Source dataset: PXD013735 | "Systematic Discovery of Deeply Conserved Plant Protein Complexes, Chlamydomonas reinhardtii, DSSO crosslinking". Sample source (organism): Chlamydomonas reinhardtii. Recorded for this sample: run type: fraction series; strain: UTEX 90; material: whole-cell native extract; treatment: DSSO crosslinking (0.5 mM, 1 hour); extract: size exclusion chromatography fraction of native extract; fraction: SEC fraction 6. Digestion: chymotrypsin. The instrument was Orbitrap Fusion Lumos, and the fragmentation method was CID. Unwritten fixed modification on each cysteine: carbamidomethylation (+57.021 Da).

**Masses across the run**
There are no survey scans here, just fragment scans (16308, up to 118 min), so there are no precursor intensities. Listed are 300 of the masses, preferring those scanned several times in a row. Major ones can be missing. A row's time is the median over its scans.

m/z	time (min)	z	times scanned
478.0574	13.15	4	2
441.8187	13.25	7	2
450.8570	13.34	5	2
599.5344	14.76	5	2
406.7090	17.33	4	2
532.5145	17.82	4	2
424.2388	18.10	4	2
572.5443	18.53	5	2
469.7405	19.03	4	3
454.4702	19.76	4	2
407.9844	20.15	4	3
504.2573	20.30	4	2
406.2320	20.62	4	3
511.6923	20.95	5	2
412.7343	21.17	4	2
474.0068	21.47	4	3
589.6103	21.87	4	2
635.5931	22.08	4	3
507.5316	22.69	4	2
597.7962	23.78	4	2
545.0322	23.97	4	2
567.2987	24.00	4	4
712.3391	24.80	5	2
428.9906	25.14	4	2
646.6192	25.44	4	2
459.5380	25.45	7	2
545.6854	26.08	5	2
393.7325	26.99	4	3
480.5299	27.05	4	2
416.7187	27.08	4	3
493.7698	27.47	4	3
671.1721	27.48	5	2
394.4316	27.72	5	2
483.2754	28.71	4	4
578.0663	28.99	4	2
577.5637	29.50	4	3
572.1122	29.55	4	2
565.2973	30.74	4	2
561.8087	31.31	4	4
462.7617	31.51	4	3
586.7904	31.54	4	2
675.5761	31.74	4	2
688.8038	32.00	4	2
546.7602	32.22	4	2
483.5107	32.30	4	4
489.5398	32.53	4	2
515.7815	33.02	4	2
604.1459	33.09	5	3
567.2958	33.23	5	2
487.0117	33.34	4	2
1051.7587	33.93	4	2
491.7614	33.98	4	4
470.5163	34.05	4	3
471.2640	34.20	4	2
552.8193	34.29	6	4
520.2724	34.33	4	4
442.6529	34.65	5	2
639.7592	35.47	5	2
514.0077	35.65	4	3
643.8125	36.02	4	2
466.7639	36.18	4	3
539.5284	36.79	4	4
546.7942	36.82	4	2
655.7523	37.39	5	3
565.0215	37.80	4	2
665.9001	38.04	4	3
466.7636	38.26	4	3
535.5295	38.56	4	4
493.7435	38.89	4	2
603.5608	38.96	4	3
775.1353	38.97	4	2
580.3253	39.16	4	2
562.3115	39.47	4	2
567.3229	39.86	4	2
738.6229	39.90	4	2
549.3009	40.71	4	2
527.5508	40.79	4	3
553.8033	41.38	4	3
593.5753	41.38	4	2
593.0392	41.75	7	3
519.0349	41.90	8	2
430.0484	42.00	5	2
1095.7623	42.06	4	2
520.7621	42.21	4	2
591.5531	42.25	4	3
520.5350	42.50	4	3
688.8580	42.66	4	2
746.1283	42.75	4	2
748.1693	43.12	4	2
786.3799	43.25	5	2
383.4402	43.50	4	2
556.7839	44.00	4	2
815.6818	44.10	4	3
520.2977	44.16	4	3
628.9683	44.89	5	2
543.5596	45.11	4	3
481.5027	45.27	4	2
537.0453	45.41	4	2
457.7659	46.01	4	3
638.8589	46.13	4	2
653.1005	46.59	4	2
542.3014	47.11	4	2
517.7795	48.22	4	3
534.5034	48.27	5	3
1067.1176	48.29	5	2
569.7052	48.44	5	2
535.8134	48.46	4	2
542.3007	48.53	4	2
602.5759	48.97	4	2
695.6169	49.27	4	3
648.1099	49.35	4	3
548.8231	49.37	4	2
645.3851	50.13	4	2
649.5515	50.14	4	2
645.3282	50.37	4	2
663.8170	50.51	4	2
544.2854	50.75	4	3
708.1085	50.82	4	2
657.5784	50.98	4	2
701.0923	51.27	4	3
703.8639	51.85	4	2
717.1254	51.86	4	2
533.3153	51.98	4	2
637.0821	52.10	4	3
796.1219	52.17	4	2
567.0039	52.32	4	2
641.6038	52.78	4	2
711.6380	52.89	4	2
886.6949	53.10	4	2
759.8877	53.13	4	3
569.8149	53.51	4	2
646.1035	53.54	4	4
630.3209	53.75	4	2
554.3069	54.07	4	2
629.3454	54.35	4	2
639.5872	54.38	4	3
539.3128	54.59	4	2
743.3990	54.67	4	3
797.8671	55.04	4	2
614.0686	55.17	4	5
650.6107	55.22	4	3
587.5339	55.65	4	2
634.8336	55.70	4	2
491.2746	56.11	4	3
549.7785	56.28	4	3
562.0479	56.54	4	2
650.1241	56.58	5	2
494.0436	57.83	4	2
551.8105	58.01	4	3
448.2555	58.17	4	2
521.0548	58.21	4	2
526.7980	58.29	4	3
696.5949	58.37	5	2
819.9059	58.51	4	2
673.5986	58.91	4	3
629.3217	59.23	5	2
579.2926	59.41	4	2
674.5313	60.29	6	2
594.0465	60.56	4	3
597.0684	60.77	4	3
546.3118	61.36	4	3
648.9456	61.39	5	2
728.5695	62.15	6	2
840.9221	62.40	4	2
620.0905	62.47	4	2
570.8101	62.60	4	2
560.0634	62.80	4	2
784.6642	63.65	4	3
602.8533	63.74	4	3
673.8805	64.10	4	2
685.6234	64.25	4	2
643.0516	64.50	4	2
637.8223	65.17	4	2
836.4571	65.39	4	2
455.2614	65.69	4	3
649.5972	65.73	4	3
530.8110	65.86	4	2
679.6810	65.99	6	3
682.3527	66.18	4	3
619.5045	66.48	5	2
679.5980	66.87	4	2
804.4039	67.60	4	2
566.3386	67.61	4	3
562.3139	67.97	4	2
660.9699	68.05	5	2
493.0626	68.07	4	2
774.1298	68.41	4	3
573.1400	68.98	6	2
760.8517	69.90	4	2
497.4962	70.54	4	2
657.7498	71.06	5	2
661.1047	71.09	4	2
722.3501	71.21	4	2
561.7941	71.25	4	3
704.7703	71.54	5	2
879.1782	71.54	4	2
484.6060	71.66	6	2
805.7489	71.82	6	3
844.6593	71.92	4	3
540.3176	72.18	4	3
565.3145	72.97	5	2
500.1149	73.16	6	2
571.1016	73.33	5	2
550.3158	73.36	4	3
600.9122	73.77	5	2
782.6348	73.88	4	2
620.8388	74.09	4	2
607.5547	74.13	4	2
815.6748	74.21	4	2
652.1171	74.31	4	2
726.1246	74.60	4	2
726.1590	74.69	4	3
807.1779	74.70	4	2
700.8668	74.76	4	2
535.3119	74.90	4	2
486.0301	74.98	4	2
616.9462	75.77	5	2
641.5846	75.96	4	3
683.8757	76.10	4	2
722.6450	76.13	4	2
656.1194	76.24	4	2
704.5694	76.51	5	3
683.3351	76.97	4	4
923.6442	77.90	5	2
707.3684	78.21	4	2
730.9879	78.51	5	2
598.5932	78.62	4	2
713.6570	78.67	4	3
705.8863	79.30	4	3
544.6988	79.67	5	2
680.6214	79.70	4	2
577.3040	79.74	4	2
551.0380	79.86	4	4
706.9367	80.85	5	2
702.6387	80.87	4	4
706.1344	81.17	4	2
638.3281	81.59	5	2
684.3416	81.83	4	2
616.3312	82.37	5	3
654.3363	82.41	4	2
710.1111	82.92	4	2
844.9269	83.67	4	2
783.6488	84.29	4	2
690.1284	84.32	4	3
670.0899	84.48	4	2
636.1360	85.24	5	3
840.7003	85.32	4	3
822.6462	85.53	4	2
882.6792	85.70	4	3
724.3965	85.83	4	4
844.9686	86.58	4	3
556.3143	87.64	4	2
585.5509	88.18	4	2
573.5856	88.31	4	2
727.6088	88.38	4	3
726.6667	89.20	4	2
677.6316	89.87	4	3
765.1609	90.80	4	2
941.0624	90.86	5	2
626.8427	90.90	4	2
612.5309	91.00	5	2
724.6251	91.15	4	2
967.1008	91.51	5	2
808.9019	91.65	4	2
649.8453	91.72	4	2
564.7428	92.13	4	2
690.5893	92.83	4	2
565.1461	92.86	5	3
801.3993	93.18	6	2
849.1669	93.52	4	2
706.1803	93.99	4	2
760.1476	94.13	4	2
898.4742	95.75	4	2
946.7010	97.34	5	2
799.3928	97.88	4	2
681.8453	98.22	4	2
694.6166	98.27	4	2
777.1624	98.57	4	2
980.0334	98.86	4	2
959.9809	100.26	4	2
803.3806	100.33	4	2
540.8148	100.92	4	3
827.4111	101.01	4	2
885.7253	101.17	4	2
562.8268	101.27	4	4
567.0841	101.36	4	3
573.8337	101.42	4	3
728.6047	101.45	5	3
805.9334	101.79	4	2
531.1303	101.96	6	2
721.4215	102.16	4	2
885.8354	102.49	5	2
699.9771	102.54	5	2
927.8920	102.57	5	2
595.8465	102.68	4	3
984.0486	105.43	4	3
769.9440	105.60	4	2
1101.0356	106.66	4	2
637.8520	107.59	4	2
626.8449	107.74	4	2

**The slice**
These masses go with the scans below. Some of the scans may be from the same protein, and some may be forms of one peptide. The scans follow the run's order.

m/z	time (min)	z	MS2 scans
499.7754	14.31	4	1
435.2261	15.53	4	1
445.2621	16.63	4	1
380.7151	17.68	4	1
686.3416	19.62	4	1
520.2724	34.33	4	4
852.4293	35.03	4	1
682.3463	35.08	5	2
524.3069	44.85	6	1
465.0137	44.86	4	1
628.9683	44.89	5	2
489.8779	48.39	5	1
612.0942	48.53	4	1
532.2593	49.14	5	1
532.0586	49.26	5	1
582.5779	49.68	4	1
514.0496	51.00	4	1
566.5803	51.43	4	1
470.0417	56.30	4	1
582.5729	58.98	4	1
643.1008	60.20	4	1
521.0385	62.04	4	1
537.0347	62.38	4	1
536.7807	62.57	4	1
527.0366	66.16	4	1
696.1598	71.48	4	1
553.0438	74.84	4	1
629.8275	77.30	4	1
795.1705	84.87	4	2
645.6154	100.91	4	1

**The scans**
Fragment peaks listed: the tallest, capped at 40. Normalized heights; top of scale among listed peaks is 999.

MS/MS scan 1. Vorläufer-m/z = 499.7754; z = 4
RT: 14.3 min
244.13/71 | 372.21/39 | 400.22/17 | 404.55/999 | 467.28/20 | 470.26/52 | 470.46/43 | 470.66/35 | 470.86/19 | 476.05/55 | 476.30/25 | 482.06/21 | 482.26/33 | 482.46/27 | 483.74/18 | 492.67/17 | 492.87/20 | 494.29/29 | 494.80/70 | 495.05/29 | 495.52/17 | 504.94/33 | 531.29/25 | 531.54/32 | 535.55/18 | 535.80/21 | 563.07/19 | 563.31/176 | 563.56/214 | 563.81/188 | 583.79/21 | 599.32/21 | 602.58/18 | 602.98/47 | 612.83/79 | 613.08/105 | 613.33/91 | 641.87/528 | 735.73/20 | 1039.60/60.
Peak identities:
  244.13 y3 +AGP
  599.32 y8
  563.81 b10 2+
  495.52 p-NH3 4+
Proposed sequence: AELRQQLSSLLSAVAAGGAGP (confidence 35%); alternatively something else (confidence 65%)

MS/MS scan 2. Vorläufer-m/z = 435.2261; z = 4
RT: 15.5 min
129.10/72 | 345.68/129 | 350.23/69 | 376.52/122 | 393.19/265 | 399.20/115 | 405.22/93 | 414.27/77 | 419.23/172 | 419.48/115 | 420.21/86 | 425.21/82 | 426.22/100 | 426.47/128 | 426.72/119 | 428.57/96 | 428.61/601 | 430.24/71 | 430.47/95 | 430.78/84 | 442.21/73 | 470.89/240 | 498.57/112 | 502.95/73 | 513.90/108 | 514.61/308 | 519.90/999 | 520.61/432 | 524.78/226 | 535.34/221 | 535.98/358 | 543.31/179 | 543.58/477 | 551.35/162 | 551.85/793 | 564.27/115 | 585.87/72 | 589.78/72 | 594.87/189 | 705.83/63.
Peak identities:
  414.27 y4
  543.31 y5 +E
  345.68 y6 2+ +M[+15.9949]
  524.78 b9 2+
  399.20 b10 3+ +M[+15.9949]
  442.21 b11 3+ +E
  589.78 b10-NH3 2+
  419.23 p-CH4SO 4+
  419.48 p-CH4SO 4+ isotope
Proposed sequence: KNKQLM[+15.9949]STTM[+15.9949]EGKPL (confidence 60%); alternatively something else (confidence 40%)
Source protein: DNA-directed RNA polymerase (rpoA, A0A218N9C3), if the peptide is right

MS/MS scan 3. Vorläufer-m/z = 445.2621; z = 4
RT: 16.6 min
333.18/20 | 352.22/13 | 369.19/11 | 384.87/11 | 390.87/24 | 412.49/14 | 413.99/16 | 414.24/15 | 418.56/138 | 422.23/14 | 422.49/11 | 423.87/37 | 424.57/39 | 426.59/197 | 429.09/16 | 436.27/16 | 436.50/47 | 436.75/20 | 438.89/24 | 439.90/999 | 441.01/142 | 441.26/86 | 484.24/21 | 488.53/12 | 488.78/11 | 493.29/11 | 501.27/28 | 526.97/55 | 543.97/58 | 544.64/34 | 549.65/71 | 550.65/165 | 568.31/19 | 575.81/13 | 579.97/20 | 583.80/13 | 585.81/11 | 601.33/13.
Peak identities:
  568.31 y5
  333.18 y6 2+ +P
  426.59 y11 3+
  526.97 y14 3+ +TAE
  550.65 y15 3+ +A
  501.27 b5
  493.29 b9 2+
  549.65 b15 3+
  488.78 y9-NH3 2+
  484.24 b5-NH3
  441.01 p-NH3 4+
  414.24 EKR internal
  441.26 p-NH3 4+ isotope
Proposed sequence: KATAEKRVTKPELGHL (confidence 90%)
Source protein: Large ribosomal subunit protein uL3c (CHLRE_48g761197v5, A8JE35)

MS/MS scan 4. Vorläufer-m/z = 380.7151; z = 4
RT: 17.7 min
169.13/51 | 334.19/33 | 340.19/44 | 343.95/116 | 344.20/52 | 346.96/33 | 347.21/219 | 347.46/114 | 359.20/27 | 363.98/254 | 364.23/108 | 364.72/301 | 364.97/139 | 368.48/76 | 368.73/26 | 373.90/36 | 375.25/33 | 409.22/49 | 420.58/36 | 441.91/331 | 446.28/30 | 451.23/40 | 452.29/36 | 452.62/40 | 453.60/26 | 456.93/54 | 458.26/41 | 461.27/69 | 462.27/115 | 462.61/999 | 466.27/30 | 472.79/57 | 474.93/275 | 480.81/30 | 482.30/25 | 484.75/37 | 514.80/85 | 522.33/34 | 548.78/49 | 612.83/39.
Peak identities:
  409.22 y3 +SRF
  484.75 y8 2+
  548.78 y9 2+ +Q
  612.83 y10 2+ +K
  441.91 y11 3+ +V
  474.93 y12 3+ +V
  169.13 a2
  364.72 p-CH4SO 4+
  364.97 p-CH4SO 4+ isotope
Proposed sequence: PVVKQNLM[+15.9949]GKSRF (confidence 99%)
Source protein: Photosystem II protein PSBR, chloroplastic (PSBR, A0A2K3DMP5)

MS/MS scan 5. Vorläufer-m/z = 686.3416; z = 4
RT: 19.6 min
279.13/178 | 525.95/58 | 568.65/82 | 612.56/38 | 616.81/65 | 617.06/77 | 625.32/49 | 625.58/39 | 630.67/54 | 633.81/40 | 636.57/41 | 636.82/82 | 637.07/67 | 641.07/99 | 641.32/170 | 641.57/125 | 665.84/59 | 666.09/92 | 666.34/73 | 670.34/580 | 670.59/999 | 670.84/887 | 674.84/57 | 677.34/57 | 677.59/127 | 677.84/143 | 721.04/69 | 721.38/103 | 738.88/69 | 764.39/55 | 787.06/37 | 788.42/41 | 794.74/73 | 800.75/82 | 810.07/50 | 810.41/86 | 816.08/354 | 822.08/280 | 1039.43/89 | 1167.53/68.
Peak identities:
  279.13 y2 +PY
  1039.43 y9
  1167.53 y10 +K
  633.81 y11 2+ +V
  674.84 b13 2+
  738.88 b14 2+ +K
  788.42 b15 2+ +V
  525.95 b15 3+
  568.65 b16 3+ +K
  630.67 b18 3+ +AD
  721.04 b20 3+ +RD
  822.08 b23 3+ +ESS
  670.34 p-CH4SO 4+
  670.59 p-CH4SO 4+ isotope
  670.84 p-CH4SO 4+ 2nd isotope
  721.38 b20 3+ isotope
Proposed sequence: SGRETISRVTGGM[+15.9949]KVKADRDESSPY (confidence 90%)
Source protein: Small ribosomal subunit protein uS11 (RPS14, P46295)

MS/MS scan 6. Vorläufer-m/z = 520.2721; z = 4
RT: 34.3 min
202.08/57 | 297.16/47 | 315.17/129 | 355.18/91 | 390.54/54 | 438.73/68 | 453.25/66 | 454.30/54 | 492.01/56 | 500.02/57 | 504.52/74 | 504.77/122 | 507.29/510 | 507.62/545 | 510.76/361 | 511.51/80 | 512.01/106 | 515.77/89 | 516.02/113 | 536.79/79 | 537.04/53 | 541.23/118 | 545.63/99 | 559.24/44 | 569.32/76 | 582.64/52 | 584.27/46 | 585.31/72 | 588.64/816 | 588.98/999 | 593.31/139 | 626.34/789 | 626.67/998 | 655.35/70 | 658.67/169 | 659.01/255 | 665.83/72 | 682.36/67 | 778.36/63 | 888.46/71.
Peak identities:
  507.29 y13 3+
  545.63 y14 3+ +D
  588.64 y15 3+ +E
  626.34 y16 3+ +I
  655.35 y17 3+ +S
  202.08 b2 +NS
  315.17 b3 +I
  559.24 b5 +ED
  297.16 b3-H2O
  541.23 b5-H2O
  515.77 p-H2O 4+
  516.02 p-NH3 4+
  507.62 y13 3+ isotope
  588.98 y15 3+ isotope
  626.67 y16 3+ isotope
Proposed sequence: NSIEDPVVKQNLM[+15.9949]GKSRF (confidence 90%)
Source protein: Photosystem II protein PSBR, chloroplastic (PSBR, A0A2K3DMP5)

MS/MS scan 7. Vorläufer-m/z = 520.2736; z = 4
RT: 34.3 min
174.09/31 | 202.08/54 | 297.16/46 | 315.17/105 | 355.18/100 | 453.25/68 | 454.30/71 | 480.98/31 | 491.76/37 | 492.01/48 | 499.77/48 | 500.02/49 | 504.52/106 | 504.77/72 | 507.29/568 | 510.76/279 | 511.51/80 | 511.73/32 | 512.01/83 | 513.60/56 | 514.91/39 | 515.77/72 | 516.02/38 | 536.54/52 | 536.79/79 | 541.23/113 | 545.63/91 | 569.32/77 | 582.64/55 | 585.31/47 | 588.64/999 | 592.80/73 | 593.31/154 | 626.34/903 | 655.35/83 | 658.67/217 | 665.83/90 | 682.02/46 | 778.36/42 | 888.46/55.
The same precursor as scan 6 and at about the same time. Shared peaks include that scan's b2, b3, y13 3+, y14 3+, y15 3+, y16 3+ and y17 3+.
Peak identities:
  507.29 y13 3+
  545.63 y14 3+ +D
  588.64 y15 3+ +E
  626.34 y16 3+ +I
  655.35 y17 3+ +S
  202.08 b2 +NS
  315.17 b3 +I
  491.76 b9 2+
  297.16 b3-H2O
  541.23 b5-H2O
  174.09 a2
  515.77 p-H2O 4+
  516.02 p-NH3 4+
Proposed sequence: NSIEDPVVKQNLM[+15.9949]GKSRF (confidence 90%)
Source protein: Photosystem II protein PSBR, chloroplastic (PSBR, A0A2K3DMP5)

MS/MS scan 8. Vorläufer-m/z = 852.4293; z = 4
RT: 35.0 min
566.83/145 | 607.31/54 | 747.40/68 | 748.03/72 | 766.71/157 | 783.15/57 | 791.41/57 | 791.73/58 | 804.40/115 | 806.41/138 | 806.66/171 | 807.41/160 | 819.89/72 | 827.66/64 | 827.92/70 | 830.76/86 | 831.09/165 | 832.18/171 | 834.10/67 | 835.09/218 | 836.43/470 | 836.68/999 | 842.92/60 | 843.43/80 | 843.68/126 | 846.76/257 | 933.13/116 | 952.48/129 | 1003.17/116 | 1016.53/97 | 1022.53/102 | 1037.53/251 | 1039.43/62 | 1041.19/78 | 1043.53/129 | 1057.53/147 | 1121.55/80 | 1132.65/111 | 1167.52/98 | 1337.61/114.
Compared with scan 5, this peptide measures about 664.35 Da heavier. Shared peaks include that scan's y9 and y10. Shifted by that mass, divided by the ion's charge: that scan's b15 3+ to 747.40 (b21 3+ here), b23 3+ to 1043.53 (b29 3+ here).
Peak identities:
  1039.43 y9
  1167.52 y10 +K
  952.48 y26 3+
  1057.53 y29 3+ +VTD
  827.66 y30 4+ +H
  747.40 b21 3+
  1043.53 b29 3+
  791.41 b8-H2O
  836.43 p-CH4SO 4+
  827.92 y30 4+ isotope
  836.68 p-CH4SO 4+ isotope
Proposed sequence: VHVTDLSGRETISRVTGGM[+15.9949]KVKADRDESSPY (confidence 60%); alternatively something else (confidence 40%)
Source protein: Small ribosomal subunit protein uS11 (RPS14, P46295), if the peptide is right

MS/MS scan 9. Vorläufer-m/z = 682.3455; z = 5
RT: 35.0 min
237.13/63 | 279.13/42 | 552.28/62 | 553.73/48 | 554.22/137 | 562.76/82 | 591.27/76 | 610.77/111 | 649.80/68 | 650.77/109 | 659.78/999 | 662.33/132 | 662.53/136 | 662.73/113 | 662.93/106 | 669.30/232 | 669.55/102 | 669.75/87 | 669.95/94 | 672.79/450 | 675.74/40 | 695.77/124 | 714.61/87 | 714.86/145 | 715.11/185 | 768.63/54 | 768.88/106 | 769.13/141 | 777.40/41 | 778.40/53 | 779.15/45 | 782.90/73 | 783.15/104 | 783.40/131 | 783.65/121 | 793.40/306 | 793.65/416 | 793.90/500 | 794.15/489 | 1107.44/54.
Peak identities:
  279.13 y2 +PY
  662.33 y30 5+
  237.13 b2 +VH
  552.28 b5 +VTD
  662.53 y30 5+ isotope
  662.73 y30 5+ 2nd isotope
  662.93 y30 5+ 3rd isotope
Proposed sequence: VHVTDLSGRETISRVTGGM[+15.9949]KVKADRDESSPY isolated at M+1 (confidence 60%); alternatively something else (confidence 40%)
Source protein: Small ribosomal subunit protein uS11 (RPS14, P46295), if the peptide is right

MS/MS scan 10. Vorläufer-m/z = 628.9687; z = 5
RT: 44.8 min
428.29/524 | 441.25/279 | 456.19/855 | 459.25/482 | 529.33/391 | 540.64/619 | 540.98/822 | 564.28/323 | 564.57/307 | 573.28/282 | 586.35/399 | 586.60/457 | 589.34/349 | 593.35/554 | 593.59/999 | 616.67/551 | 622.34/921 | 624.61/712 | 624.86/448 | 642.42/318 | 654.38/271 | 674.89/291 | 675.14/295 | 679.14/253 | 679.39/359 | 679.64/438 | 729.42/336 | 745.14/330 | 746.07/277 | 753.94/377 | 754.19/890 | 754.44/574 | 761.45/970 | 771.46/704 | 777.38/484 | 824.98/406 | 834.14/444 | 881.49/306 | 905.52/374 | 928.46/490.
Peak identities:
  428.29 y4
  529.33 y5 +T
  642.42 y6 +I
  771.46 y7 +E
  761.45 y15 2+
  624.86 b11 2+
  540.64 b15 3+
  754.44 y7-NH3
  540.98 b15 3+ isotope
Proposed sequence: KVDTERHALVVKGSVPGKVGNVVEITPAKL (confidence 60%); alternatively something else (confidence 40%)
Source protein: Large ribosomal subunit protein uL3c (CHLRE_48g761197v5, A8JE35), if the peptide is right

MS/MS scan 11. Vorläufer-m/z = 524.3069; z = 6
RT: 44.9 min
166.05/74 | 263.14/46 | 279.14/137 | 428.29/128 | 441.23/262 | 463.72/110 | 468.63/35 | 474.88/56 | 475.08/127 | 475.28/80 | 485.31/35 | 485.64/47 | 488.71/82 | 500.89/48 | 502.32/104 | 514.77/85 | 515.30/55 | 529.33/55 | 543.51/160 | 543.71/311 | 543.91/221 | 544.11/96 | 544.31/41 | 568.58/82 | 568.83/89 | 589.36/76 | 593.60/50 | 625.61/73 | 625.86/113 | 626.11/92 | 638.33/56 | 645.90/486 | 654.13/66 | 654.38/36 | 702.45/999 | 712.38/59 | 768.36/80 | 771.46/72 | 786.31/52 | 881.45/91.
Peak identities:
  428.29 y4
  529.33 y5 +T
  771.46 y7 +EI
  485.31 y9 2+ +VV
Proposed sequence: KVDTERHALVVKGSVPGKVGNVVEITPAKL (confidence 60%); alternatively something else (confidence 40%)
Source protein: Large ribosomal subunit protein uL3c (CHLRE_48g761197v5, A8JE35), if the peptide is right

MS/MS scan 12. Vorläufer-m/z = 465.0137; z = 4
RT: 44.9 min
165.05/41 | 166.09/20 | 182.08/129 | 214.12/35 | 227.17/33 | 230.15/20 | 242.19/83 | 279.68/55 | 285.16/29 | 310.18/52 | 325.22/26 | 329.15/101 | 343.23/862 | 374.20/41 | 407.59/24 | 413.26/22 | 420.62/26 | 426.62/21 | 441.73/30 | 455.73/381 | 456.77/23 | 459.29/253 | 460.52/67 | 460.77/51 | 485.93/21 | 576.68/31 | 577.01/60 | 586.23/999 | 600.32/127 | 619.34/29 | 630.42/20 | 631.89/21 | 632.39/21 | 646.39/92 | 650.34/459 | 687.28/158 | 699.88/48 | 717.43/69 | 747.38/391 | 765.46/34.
Peak identities:
  459.29 y5
  230.15 y5 2+
  279.68 y6 2+ +V
  650.34 b11 2+
  699.88 b12 2+ +V
  485.93 b13 3+ +G
Proposed sequence: AVREDQFRPSLVGAKAL (confidence 60%); alternatively something else (confidence 40%)
Source protein: Uncharacterized protein (CHLRE_07g332300v5, A0A2K3DJX6), if the peptide is right

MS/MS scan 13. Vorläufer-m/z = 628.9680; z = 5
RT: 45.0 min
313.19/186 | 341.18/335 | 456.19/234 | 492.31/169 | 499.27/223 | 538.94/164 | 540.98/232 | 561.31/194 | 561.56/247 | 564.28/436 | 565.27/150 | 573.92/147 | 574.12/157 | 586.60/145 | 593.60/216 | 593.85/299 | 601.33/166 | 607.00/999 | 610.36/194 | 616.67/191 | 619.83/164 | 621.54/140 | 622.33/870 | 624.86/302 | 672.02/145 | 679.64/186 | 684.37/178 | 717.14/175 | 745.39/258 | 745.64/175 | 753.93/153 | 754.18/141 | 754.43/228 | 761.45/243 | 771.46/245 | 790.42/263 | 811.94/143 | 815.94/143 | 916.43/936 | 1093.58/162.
Peak identities:
  771.46 y7
  761.45 y15 2+
  624.86 b11 2+
  754.43 y7-NH3
Proposed sequence: KVDTERHALVVKGSVPGKVGNVVEITPAKL (confidence 60%); alternatively something else (confidence 40%)
Source protein: Large ribosomal subunit protein uL3c (CHLRE_48g761197v5, A8JE35), if the peptide is right

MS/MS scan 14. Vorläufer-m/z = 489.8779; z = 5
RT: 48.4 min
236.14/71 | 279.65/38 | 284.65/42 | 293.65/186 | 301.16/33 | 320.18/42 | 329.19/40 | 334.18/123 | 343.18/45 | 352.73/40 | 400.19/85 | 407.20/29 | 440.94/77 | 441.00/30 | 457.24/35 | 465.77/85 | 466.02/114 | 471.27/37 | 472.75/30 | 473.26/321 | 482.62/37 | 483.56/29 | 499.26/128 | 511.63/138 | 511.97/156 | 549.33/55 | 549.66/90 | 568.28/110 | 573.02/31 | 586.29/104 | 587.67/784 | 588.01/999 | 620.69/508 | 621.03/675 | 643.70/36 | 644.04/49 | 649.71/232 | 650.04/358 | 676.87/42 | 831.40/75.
Peak identities:
  440.94 y11 3+
  511.63 y13 3+ +PD
  549.33 y14 3+ +L
  587.67 y15 3+ +D
  620.69 y16 3+ +V
  649.71 y17 3+ +S
  400.19 b3 +DRQ
  499.26 b4 +V
  586.29 b5 +S
  293.65 b5 2+
  343.18 b6 2+ +V
  457.24 b8 2+ +DL
  568.28 b5-H2O
  284.65 b5-H2O 2+
  334.18 b6-H2O 2+
  471.27 a4
  511.97 y13 3+ isotope
  549.66 y14 3+ isotope
  588.01 y15 3+ isotope
  621.03 y16 3+ isotope
  650.04 y17 3+ isotope
Proposed sequence: DRQVSVDLPDQKGRLEILKVH (confidence 90%)
Source protein: AAA+ ATPase domain-containing protein (CHLRE_17g720050v5, A8J6C7)

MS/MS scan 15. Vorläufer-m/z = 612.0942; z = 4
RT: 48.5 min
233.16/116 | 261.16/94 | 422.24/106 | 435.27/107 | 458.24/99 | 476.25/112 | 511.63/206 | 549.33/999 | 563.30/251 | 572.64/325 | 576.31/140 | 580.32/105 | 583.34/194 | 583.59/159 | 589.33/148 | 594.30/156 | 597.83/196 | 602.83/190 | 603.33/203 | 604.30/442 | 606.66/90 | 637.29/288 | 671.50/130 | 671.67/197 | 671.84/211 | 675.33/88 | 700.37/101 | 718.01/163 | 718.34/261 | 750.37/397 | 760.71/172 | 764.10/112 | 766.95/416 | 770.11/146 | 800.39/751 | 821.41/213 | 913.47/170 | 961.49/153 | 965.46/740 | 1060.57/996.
Peak identities:
  766.95 y13 2+
  511.63 y13 3+
  549.33 y14 3+ +L
  583.34 y20 4+
  800.39 b7
  913.47 b8 +L
  764.10 b20 3+
  583.59 y20 4+ isotope
Proposed sequence: DRQVSVDLPDQKGRLEILKVH (confidence 60%); alternatively something else (confidence 40%)
Source protein: AAA+ ATPase domain-containing protein (CHLRE_17g720050v5, A8J6C7), if the peptide is right

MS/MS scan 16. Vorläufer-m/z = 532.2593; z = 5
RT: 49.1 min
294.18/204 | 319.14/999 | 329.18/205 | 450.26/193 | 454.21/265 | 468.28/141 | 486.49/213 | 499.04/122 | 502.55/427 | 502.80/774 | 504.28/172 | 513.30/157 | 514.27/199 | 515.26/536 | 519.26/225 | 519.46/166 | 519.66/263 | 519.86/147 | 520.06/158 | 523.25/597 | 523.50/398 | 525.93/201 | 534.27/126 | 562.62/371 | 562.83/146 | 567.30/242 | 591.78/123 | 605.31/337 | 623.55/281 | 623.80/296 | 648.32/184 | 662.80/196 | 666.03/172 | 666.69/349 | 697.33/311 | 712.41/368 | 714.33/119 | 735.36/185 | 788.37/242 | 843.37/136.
Peak identities:
  294.18 y2 +KF
  454.21 y3 +C
  567.30 y4 +I
  714.33 y5 +M[+15.9949]
  843.37 y6 +E
  562.62 b15 3+
  605.31 b16 3+ +Q
  648.32 b17 3+ +E
  697.33 b18 3+ +M[+15.9949]
  788.37 b20 3+ +IC
  519.26 p-CH4SO 5+
  519.46 p-CH4SO 5+ isotope
  519.66 p-CH4SO 5+ 2nd isotope
  519.86 p-CH4SO 5+ 3rd isotope
Proposed sequence: KRSPPSWCKTTGAEVQEM[+15.9949]ICKF isolated at M+1 (confidence 90%)
Source protein: Small ribosomal subunit protein uS15 N-terminal domain-containing protein (CHLRE_07g331900v5, A8IGY1)

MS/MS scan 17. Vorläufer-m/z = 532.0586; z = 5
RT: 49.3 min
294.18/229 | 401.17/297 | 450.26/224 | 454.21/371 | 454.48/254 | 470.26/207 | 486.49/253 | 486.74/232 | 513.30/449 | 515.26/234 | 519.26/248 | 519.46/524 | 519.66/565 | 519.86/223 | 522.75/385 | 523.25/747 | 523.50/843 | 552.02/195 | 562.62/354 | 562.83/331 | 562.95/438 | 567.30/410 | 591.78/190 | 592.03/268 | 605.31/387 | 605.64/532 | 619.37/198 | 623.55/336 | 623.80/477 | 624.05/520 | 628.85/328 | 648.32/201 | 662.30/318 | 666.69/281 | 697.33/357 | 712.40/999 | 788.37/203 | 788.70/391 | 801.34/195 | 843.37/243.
Peak identities:
  294.18 y2 +KF
  454.21 y3 +C
  567.30 y4 +I
  843.37 y6 +EM[+15.9949]
  562.62 b15 3+
  605.31 b16 3+ +Q
  648.32 b17 3+ +E
  697.33 b18 3+ +M[+15.9949]
  788.37 b20 3+ +IC
  519.26 p-CH4SO 5+
  519.46 p-CH4SO 5+ isotope
  519.66 p-CH4SO 5+ 2nd isotope
  519.86 p-CH4SO 5+ 3rd isotope
  562.95 b15 3+ isotope
  605.64 b16 3+ isotope
  788.70 b20 3+ isotope
Proposed sequence: KRSPPSWCKTTGAEVQEM[+15.9949]ICKF (confidence 90%)
Source protein: Small ribosomal subunit protein uS15 N-terminal domain-containing protein (CHLRE_07g331900v5, A8IGY1)

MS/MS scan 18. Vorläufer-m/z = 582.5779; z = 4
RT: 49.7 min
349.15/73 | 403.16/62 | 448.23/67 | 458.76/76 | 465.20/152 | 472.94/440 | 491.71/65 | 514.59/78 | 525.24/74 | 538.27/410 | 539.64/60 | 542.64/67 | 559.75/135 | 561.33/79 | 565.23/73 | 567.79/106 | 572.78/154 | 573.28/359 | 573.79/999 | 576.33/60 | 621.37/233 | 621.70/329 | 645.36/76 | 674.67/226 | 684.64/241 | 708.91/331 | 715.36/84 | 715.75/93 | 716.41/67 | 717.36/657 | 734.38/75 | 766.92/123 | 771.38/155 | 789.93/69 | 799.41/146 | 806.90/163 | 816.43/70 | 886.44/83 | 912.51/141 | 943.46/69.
Peak identities: none
Proposed sequence: unassigned

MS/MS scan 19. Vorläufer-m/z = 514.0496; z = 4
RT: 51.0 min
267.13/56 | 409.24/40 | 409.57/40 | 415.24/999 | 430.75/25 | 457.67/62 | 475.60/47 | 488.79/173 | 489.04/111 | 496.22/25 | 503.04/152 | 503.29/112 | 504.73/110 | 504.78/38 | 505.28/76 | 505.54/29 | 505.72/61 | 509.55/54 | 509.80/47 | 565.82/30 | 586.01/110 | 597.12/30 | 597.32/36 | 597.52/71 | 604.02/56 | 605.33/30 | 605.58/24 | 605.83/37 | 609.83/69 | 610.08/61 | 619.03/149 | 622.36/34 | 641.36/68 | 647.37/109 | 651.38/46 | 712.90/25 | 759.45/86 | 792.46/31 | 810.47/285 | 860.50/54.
Peak identities:
  622.36 y10 2+
  415.24 y10 3+
  586.01 y15 3+
  619.03 y16 3+ +V
  651.38 y17 3+ +P
  488.79 y17 4+
  810.47 b8
  605.83 b11 2+ +ERD
  641.36 b17 3+
  792.46 b8-H2O
  509.55 p-H2O 4+
  509.80 p-NH3 4+
  489.04 y17 4+ isotope
Proposed sequence: TPVGKVLDERDNLIRSKL (confidence 90%)
Source protein: ATP synthase subunit b', chloroplastic (ATPF2, A8J785)

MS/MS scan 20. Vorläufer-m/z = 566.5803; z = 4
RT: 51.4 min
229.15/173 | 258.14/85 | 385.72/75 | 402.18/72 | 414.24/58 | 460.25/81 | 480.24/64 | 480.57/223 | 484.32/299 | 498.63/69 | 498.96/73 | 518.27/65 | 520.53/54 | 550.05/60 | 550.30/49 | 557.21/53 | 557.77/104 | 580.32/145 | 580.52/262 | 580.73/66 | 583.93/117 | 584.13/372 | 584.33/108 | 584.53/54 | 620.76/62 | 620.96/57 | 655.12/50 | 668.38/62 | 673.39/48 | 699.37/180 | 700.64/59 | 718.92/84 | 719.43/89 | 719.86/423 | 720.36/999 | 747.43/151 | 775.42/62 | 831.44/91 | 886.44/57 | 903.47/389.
Peak identities:
  673.39 y7
  385.72 y8 2+ +P
  414.24 y9 2+ +G
  718.92 b14 2+
  747.43 b15 2+ +G
  498.63 b15 3+
  498.96 b15 3+ isotope
  719.43 b14 2+ isotope
Proposed sequence: TAVGARIPKGCLLVGPPGTGKTL (confidence 60%); alternatively something else (confidence 40%)
Source protein: AAA+ ATPase domain-containing protein (CHLRE_17g720050v5, A8J6C7), if the peptide is right

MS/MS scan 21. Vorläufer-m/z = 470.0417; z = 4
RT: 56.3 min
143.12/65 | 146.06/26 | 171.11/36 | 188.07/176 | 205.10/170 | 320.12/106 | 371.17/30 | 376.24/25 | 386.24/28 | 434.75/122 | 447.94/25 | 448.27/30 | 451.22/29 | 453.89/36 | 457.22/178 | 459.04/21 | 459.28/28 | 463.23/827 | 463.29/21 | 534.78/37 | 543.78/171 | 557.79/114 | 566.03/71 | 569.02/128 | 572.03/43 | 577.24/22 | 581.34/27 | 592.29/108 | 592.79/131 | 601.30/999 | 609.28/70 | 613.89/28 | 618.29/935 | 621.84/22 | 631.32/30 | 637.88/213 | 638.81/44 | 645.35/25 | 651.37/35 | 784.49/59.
Peak identities:
  651.37 y5
  569.02 y15 3+
  613.89 b12 2+
  447.94 b13 3+ +D
  784.49 b15 2+ +LI
  566.03 b16 3+ +K
  448.27 b13 3+ isotope
Proposed sequence: TALKKAGITTLKDLIKY (confidence 90%)
Source protein: DNA-directed RNA polymerase (rpoA, A0A218N9C3)

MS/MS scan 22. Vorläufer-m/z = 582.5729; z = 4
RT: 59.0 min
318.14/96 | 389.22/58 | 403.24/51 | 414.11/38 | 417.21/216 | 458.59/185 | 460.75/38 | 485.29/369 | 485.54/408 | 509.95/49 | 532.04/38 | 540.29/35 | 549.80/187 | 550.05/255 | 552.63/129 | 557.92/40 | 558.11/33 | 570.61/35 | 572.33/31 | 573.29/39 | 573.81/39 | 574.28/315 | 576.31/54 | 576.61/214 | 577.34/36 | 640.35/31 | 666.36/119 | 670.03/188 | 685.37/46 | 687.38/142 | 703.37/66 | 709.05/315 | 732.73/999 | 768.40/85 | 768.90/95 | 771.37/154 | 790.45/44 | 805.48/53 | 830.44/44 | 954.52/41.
Peak identities:
  954.52 y10
  687.38 b12 2+
  458.59 b12 3+
  509.95 b14 3+ +PG
  552.63 b15 3+ +Q
  576.31 b16 3+ +A
  685.37 b19 3+ +LDV
  709.05 b20 3+ +A
  732.73 b21 3+ +A
Proposed sequence: KLKDRAAVEAYQPGQALDVAAL (confidence 90%)
Source protein: Large ribosomal subunit protein uL3c (CHLRE_48g761197v5, A8JE35)

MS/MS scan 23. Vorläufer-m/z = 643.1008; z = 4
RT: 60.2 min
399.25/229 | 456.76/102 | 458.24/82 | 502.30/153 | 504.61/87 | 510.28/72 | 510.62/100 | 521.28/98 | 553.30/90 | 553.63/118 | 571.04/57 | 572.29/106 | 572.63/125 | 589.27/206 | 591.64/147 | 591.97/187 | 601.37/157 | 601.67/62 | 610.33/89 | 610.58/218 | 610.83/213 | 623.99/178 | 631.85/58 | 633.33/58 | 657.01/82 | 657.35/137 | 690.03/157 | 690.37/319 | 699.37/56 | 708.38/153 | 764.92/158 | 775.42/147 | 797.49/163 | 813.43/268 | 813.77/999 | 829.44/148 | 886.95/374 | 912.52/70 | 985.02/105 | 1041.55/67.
Peak identities:
  502.30 y4
  601.37 y5 +V
  797.49 y7 +PV
  399.25 y7 2+
  912.52 y8 +D
  456.76 y8 2+
  1041.55 y9 +E
  521.28 y9 2+
  708.38 b15 2+
  764.92 b16 2+ +I
  510.28 b16 3+
  829.44 b17 2+ +E
  553.30 b17 3+
  886.95 b18 2+ +D
  591.64 b18 3+
  623.99 b19 3+ +P
  985.02 b20 2+ +V
  657.01 b20 3+
  690.03 b21 3+ +V
  775.42 b23 3+ +KQ
  813.43 b24 3+ +N
  699.37 b15-H2O 2+
  510.62 b16 3+ isotope
  553.63 b17 3+ isotope
  591.97 b18 3+ isotope
  657.35 b20 3+ isotope
  690.37 b21 3+ isotope
Proposed sequence: SGGGKTDITKVGLNSIEDPVVKQNL (confidence 90%)
Source protein: Photosystem II protein PSBR, chloroplastic (PSBR, A0A2K3DMP5)

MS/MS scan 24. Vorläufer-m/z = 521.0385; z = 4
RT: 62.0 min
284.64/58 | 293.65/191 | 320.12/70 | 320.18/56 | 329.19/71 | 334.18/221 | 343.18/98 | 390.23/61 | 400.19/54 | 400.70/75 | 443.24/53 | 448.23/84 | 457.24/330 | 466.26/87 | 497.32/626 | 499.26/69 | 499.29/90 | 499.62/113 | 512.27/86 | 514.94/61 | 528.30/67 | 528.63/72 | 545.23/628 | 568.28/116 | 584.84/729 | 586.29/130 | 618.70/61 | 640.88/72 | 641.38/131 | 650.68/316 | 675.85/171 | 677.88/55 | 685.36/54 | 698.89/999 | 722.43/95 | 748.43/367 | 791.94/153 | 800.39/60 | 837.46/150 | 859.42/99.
Relative to scan 14, this peptide measures about 364.23 Da lighter. The peaks in common include scan 14's b3, b4, b5, b5 2+, b6 2+ and b8 2+. Shifted by that mass, divided by the ion's charge: that scan's y13 3+ to 390.23 (y10 3+ here), y15 3+ to 466.26 (y12 3+ here), y16 3+ to 499.29 (y13 3+ here), y17 3+ to 528.30 (y14 3+ here).
Peak identities:
  584.84 y10 2+
  390.23 y10 3+
  641.38 y11 2+ +L
  698.89 y12 2+ +D
  466.26 y12 3+
  748.43 y13 2+ +V
  499.29 y13 3+
  791.94 y14 2+ +S
  528.30 y14 3+
  400.19 b3 +DRQ
  499.26 b4 +V
  586.29 b5 +S
  293.65 b5 2+
  685.36 b6 +V
  343.18 b6 2+
  800.39 b7 +D
  400.70 b7 2+
  457.24 b8 2+ +L
  650.68 b17 3+
  568.28 b5-H2O
  284.64 b5-H2O 2+
  334.18 b6-H2O 2+
  448.23 b8-H2O 2+
  499.62 y13 3+ isotope
  528.63 y14 3+ isotope
Proposed sequence: DRQVSVDLPDQKGRLEIL (confidence 90%)
Source protein: AAA+ ATPase domain-containing protein (CHLRE_17g720050v5, A8J6C7)

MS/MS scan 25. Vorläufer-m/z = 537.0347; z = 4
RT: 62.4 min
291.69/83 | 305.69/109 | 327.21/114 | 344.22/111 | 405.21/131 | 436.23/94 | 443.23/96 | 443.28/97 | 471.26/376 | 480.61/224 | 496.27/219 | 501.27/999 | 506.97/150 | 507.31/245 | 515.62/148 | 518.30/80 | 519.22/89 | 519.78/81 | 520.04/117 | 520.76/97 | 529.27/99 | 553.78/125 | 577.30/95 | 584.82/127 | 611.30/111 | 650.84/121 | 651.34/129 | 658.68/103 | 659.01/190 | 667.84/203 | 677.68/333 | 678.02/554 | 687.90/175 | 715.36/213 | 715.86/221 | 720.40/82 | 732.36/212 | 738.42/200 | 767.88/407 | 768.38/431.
Peak identities:
  496.27 y8 2+
  553.78 y9 2+ +D
  611.30 y10 2+ +D
  667.84 y11 2+ +I
  732.36 y12 2+ +E
  767.88 y13 2+ +A
  305.69 b5 2+
  519.78 b9 2+
  577.30 b10 2+ +D
  768.38 y13 2+ isotope
Proposed sequence: RKDPLAEIDDGDRVREIF isolated at M+1 (confidence 90%)
Source protein: Magnesium-chelatase subunit ChlI, chloroplastic (CHLI, Q94FT3)

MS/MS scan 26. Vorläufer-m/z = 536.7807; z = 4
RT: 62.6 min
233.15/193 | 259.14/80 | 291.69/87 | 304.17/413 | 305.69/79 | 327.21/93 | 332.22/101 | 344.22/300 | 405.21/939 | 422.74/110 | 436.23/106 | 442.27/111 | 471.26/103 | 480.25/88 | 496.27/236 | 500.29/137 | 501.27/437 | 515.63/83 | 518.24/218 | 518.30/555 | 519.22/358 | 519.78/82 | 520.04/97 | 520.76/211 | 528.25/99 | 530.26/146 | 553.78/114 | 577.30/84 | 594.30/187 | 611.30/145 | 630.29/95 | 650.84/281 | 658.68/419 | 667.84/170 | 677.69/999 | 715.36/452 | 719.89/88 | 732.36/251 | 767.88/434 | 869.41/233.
Peak identities:
  496.27 y8 2+
  553.78 y9 2+ +D
  611.30 y10 2+ +D
  667.84 y11 2+ +I
  732.36 y12 2+ +E
  767.88 y13 2+ +A
  305.69 b5 2+
  519.78 b9 2+
  577.30 b10 2+ +D
Proposed sequence: RKDPLAEIDDGDRVREIF (confidence 90%)
Source protein: Magnesium-chelatase subunit ChlI, chloroplastic (CHLI, Q94FT3)

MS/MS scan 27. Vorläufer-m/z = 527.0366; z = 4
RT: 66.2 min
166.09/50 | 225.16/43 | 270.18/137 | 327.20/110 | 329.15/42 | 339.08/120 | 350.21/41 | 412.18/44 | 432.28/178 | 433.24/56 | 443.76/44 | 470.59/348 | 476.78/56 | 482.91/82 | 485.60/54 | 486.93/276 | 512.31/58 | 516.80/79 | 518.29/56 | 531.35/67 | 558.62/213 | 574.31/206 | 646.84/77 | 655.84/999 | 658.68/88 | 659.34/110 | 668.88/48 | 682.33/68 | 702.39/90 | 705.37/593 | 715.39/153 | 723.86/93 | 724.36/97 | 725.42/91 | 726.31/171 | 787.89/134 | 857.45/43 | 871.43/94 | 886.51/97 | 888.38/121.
Peak identities:
  432.28 y4
  531.35 y5 +V
  659.34 b12 2+
  723.86 b13 2+ +E
  482.91 b13 3+
  787.89 b14 2+ +Q
  558.62 b15 3+ +V
  658.68 b18 3+ +AKT
  724.36 b13 2+ isotope
Proposed sequence: GIFERSGKEELAEQVAKTL (confidence 90%)
Source protein: S1 motif domain-containing protein (CHLRE_10g428750v5, A0A2K3D9Q2)

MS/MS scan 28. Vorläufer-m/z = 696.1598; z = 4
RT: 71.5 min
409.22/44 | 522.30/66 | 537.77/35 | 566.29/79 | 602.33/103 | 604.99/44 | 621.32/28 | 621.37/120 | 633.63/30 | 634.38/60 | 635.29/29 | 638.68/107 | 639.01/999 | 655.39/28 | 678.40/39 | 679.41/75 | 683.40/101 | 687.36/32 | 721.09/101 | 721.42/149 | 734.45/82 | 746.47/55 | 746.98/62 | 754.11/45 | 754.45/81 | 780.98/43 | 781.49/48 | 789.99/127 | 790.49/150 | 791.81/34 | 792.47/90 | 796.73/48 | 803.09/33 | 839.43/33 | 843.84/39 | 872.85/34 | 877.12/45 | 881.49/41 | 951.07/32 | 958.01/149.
Peak identities:
  409.22 y3 +RSF
  522.30 y4 +I
  621.37 y5 +V
  734.45 y6 +I
  881.49 y7 +M[+15.9949]
  602.33 y10 2+ +PPQ
  746.47 b13 2+
  789.99 b14 2+ +S
  951.07 b17 2+ +PPQ
  634.38 b17 3+
  683.40 b18 3+ +M[+15.9949]
  721.09 b19 3+ +I
  754.11 b20 3+ +V
  791.81 b21 3+ +I
  843.84 b22 3+ +R
  872.85 b23 3+ +S
  780.98 b14-H2O 2+
  721.42 b19 3+ isotope
  746.98 b13 2+ isotope
  754.45 b20 3+ isotope
  781.49 b14-H2O 2+ isotope
  790.49 b14 2+ isotope
Proposed sequence: LVKKIPVPVRDFVSPPQM[+15.9949]IVIRSF (confidence 90%)
Source protein: Elongation factor Tu, chloroplastic (CHLRE_02g098450v5, A8I232)

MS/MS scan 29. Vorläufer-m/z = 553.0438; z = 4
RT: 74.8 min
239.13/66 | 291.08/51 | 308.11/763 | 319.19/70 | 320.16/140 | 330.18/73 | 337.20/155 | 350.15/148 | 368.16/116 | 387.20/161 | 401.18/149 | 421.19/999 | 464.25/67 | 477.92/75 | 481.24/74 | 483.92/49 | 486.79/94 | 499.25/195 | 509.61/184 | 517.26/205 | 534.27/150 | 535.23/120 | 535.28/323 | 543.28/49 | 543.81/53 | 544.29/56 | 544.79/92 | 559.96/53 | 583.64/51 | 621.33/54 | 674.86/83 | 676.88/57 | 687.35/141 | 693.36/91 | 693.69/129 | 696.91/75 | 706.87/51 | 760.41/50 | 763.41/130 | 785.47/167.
Peak identities:
  760.41 y7
  483.92 b13 3+
  559.96 b15 3+ +EV
  583.64 b16 3+ +A
  621.33 b17 3+ +L
  693.36 b19 3+ +SE
  693.69 b19 3+ isotope
Proposed sequence: IRHRTDAEIAQSAEVALSEL (confidence 90%)
Source protein: Cytochrome b-c1 complex subunit Rieske, mitochondrial (risp, Q8HEB4)

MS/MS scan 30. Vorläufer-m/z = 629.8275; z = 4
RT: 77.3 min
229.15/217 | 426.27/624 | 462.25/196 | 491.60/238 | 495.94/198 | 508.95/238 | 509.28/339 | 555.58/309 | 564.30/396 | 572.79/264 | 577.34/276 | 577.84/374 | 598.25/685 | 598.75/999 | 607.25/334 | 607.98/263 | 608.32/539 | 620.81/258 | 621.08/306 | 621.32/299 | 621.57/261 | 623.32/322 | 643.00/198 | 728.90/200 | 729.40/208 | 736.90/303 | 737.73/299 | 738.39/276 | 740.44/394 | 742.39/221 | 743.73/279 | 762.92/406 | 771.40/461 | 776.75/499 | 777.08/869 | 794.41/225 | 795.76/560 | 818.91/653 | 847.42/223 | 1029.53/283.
Peak identities:
  462.25 y3 +RTW
  643.00 b17 3+
  737.73 b19 3+ +QR
  771.40 b20 3+ +T
Proposed sequence: QKKLNDVADVNQIM[+15.9949]AEIQRTW (confidence 60%); alternatively something else (confidence 40%)
Source protein: Dynein alpha chain, flagellar outer arm (ODA11, Q39610), if the peptide is right

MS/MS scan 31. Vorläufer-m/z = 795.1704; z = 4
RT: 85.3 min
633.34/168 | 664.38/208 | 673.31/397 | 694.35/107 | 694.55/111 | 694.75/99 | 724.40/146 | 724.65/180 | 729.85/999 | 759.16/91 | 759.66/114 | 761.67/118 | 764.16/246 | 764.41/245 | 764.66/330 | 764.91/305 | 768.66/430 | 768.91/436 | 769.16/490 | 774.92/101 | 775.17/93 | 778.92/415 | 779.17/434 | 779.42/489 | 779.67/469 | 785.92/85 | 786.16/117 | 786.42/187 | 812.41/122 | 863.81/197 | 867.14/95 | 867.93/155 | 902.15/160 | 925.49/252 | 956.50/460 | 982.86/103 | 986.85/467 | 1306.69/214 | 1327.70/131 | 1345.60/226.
Peak identities:
  633.34 y11 2+
  863.81 y23 3+
  902.15 y24 3+ +D
  956.50 b18 2+
  986.85 b27 3+
  778.92 p-CH4SO 4+
  779.17 p-CH4SO 4+ isotope
  779.42 p-CH4SO 4+ 2nd isotope
  779.67 p-CH4SO 4+ 3rd isotope
Proposed sequence: GSSQIDLSVRGQIERVADQLTKEM[+15.9949]TAKLS isolated at M+1 (confidence 60%); alternatively something else (confidence 40%)
Source protein: ATP synthase delta chain, chloroplastic (ATPD, Q42687), if the peptide is right

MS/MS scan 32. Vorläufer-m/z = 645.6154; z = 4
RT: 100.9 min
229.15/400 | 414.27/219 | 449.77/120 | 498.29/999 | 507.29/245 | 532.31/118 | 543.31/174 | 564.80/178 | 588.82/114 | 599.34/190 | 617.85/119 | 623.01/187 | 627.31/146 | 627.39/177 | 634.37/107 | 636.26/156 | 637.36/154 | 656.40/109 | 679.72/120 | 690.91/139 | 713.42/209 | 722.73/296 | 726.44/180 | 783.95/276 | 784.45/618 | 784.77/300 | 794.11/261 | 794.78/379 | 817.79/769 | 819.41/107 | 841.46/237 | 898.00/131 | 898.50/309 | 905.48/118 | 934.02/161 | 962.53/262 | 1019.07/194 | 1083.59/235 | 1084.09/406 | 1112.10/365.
Peak identities:
  229.15 y2 +PL
  543.31 y5 +EGK
  713.42 y7 +GL
  634.37 y12 2+
  690.91 y13 2+ +I
  726.44 y14 2+ +A
  783.95 y15 2+ +D
  841.46 y16 2+ +D
  898.00 y17 2+ +I
  794.11 y22 3+
  817.79 y23 3+ +A
  414.27 b4
  656.40 b6 +NK
  449.77 b8 2+ +EI
  507.29 b9 2+ +D
  564.80 b10 2+ +D
  898.50 b16 2+
  599.34 b16 3+
  934.02 b17 2+ +A
  623.01 b17 3+
  962.53 b18 2+ +G
  1019.07 b19 2+ +L
  679.72 b19 3+
  1083.59 b20 2+ +E
  722.73 b20 3+
  1112.10 b21 2+ +G
  1084.09 b20 2+ isotope
Proposed sequence: KAITNKEIDDAIDRIVAGLEGKPL (confidence 99%)
Source protein: AAA+ ATPase domain-containing protein (CHLRE_17g720050v5, A8J6C7)

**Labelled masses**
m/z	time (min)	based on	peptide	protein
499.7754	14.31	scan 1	AELRQQLSSLLSAVAAGGAGP (only a guess)	-
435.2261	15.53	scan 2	KNKQLM[+15.9949]STTM[+15.9949]EGKPL (uncertain)	rpoA, if the peptide is right
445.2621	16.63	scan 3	KATAEKRVTKPELGHL	Large ribosomal subunit protein uL3c (A8JE35)
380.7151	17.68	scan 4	PVVKQNLM[+15.9949]GKSRF	PSBR
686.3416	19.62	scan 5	SGRETISRVTGGM[+15.9949]KVKADRDESSPY	RPS14
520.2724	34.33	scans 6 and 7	NSIEDPVVKQNLM[+15.9949]GKSRF	PSBR
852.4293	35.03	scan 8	VHVTDLSGRETISRVTGGM[+15.9949]KVKADRDESSPY (uncertain)	RPS14, if the peptide is right
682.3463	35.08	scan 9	VHVTDLSGRETISRVTGGM[+15.9949]KVKADRDESSPY isolated at M+1 (uncertain)	RPS14, if the peptide is right
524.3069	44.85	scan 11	KVDTERHALVVKGSVPGKVGNVVEITPAKL (uncertain)	Large ribosomal subunit protein uL3c (A8JE35), if the peptide is right
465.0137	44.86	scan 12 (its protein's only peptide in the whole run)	AVREDQFRPSLVGAKAL (uncertain)	Uncharacterized protein (A0A2K3DJX6), if the peptide is right (rests on one peptide)
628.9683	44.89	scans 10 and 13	KVDTERHALVVKGSVPGKVGNVVEITPAKL (uncertain)	Large ribosomal subunit protein uL3c (A8JE35), if the peptide is right
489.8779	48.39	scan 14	DRQVSVDLPDQKGRLEILKVH	AAA+ ATPase domain-containing protein (A8J6C7)
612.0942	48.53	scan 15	DRQVSVDLPDQKGRLEILKVH (uncertain)	AAA+ ATPase domain-containing protein (A8J6C7), if the peptide is right
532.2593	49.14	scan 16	KRSPPSWCKTTGAEVQEM[+15.9949]ICKF isolated at M+1	Small ribosomal subunit protein uS15 N-terminal domain-containing protein (A8IGY1)
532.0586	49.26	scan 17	KRSPPSWCKTTGAEVQEM[+15.9949]ICKF	Small ribosomal subunit protein uS15 N-terminal domain-containing protein (A8IGY1)
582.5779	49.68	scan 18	no label	-
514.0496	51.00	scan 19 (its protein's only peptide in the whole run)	TPVGKVLDERDNLIRSKL	ATPF2 (rests on one peptide)
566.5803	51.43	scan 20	TAVGARIPKGCLLVGPPGTGKTL (uncertain)	AAA+ ATPase domain-containing protein (A8J6C7), if the peptide is right
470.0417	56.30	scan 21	TALKKAGITTLKDLIKY	rpoA
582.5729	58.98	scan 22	KLKDRAAVEAYQPGQALDVAAL	Large ribosomal subunit protein uL3c (A8JE35)
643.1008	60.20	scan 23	SGGGKTDITKVGLNSIEDPVVKQNL	PSBR
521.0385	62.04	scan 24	DRQVSVDLPDQKGRLEIL	AAA+ ATPase domain-containing protein (A8J6C7)
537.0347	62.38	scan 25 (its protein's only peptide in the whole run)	RKDPLAEIDDGDRVREIF isolated at M+1	CHLI (rests on one peptide)
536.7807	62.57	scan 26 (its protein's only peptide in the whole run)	RKDPLAEIDDGDRVREIF	CHLI (rests on one peptide)
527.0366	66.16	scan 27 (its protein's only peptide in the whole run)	GIFERSGKEELAEQVAKTL	S1 motif domain-containing protein (A0A2K3D9Q2) (rests on one peptide)
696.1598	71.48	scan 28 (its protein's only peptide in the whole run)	LVKKIPVPVRDFVSPPQM[+15.9949]IVIRSF	Elongation factor Tu, chloroplastic (A8I232) (rests on one peptide)
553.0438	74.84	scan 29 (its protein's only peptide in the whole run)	IRHRTDAEIAQSAEVALSEL	risp (rests on one peptide)
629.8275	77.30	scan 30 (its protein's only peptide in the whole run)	QKKLNDVADVNQIM[+15.9949]AEIQRTW (uncertain)	ODA11, if the peptide is right (rests on one peptide)
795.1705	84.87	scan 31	GSSQIDLSVRGQIERVADQLTKEM[+15.9949]TAKLS isolated at M+1 (uncertain)	ATPD, if the peptide is right
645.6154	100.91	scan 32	KAITNKEIDDAIDRIVAGLEGKPL	AAA+ ATPase domain-containing protein (A8J6C7)

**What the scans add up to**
- Scans 3 and 22: 2 peptides of Large ribosomal subunit protein uL3c (CHLRE_48g761197v5, A8JE35). These scans cover residues 96-111 and 126-147 of its 259 residues. Scans 10, 11 and 13 may belong here too.
- Scans 4, 6, 7 and 23: 3 peptides of Photosystem II protein PSBR, chloroplastic (PSBR, A0A2K3DMP5). These scans cover residues 29-59 of its 141 residues.
- Scans 14, 24 and 32: 3 peptides of AAA+ ATPase domain-containing protein (CHLRE_17g720050v5, A8J6C7). These scans cover residues 378-398 and 442-465 of its 689 residues. Scans 15 and 20 may belong here too.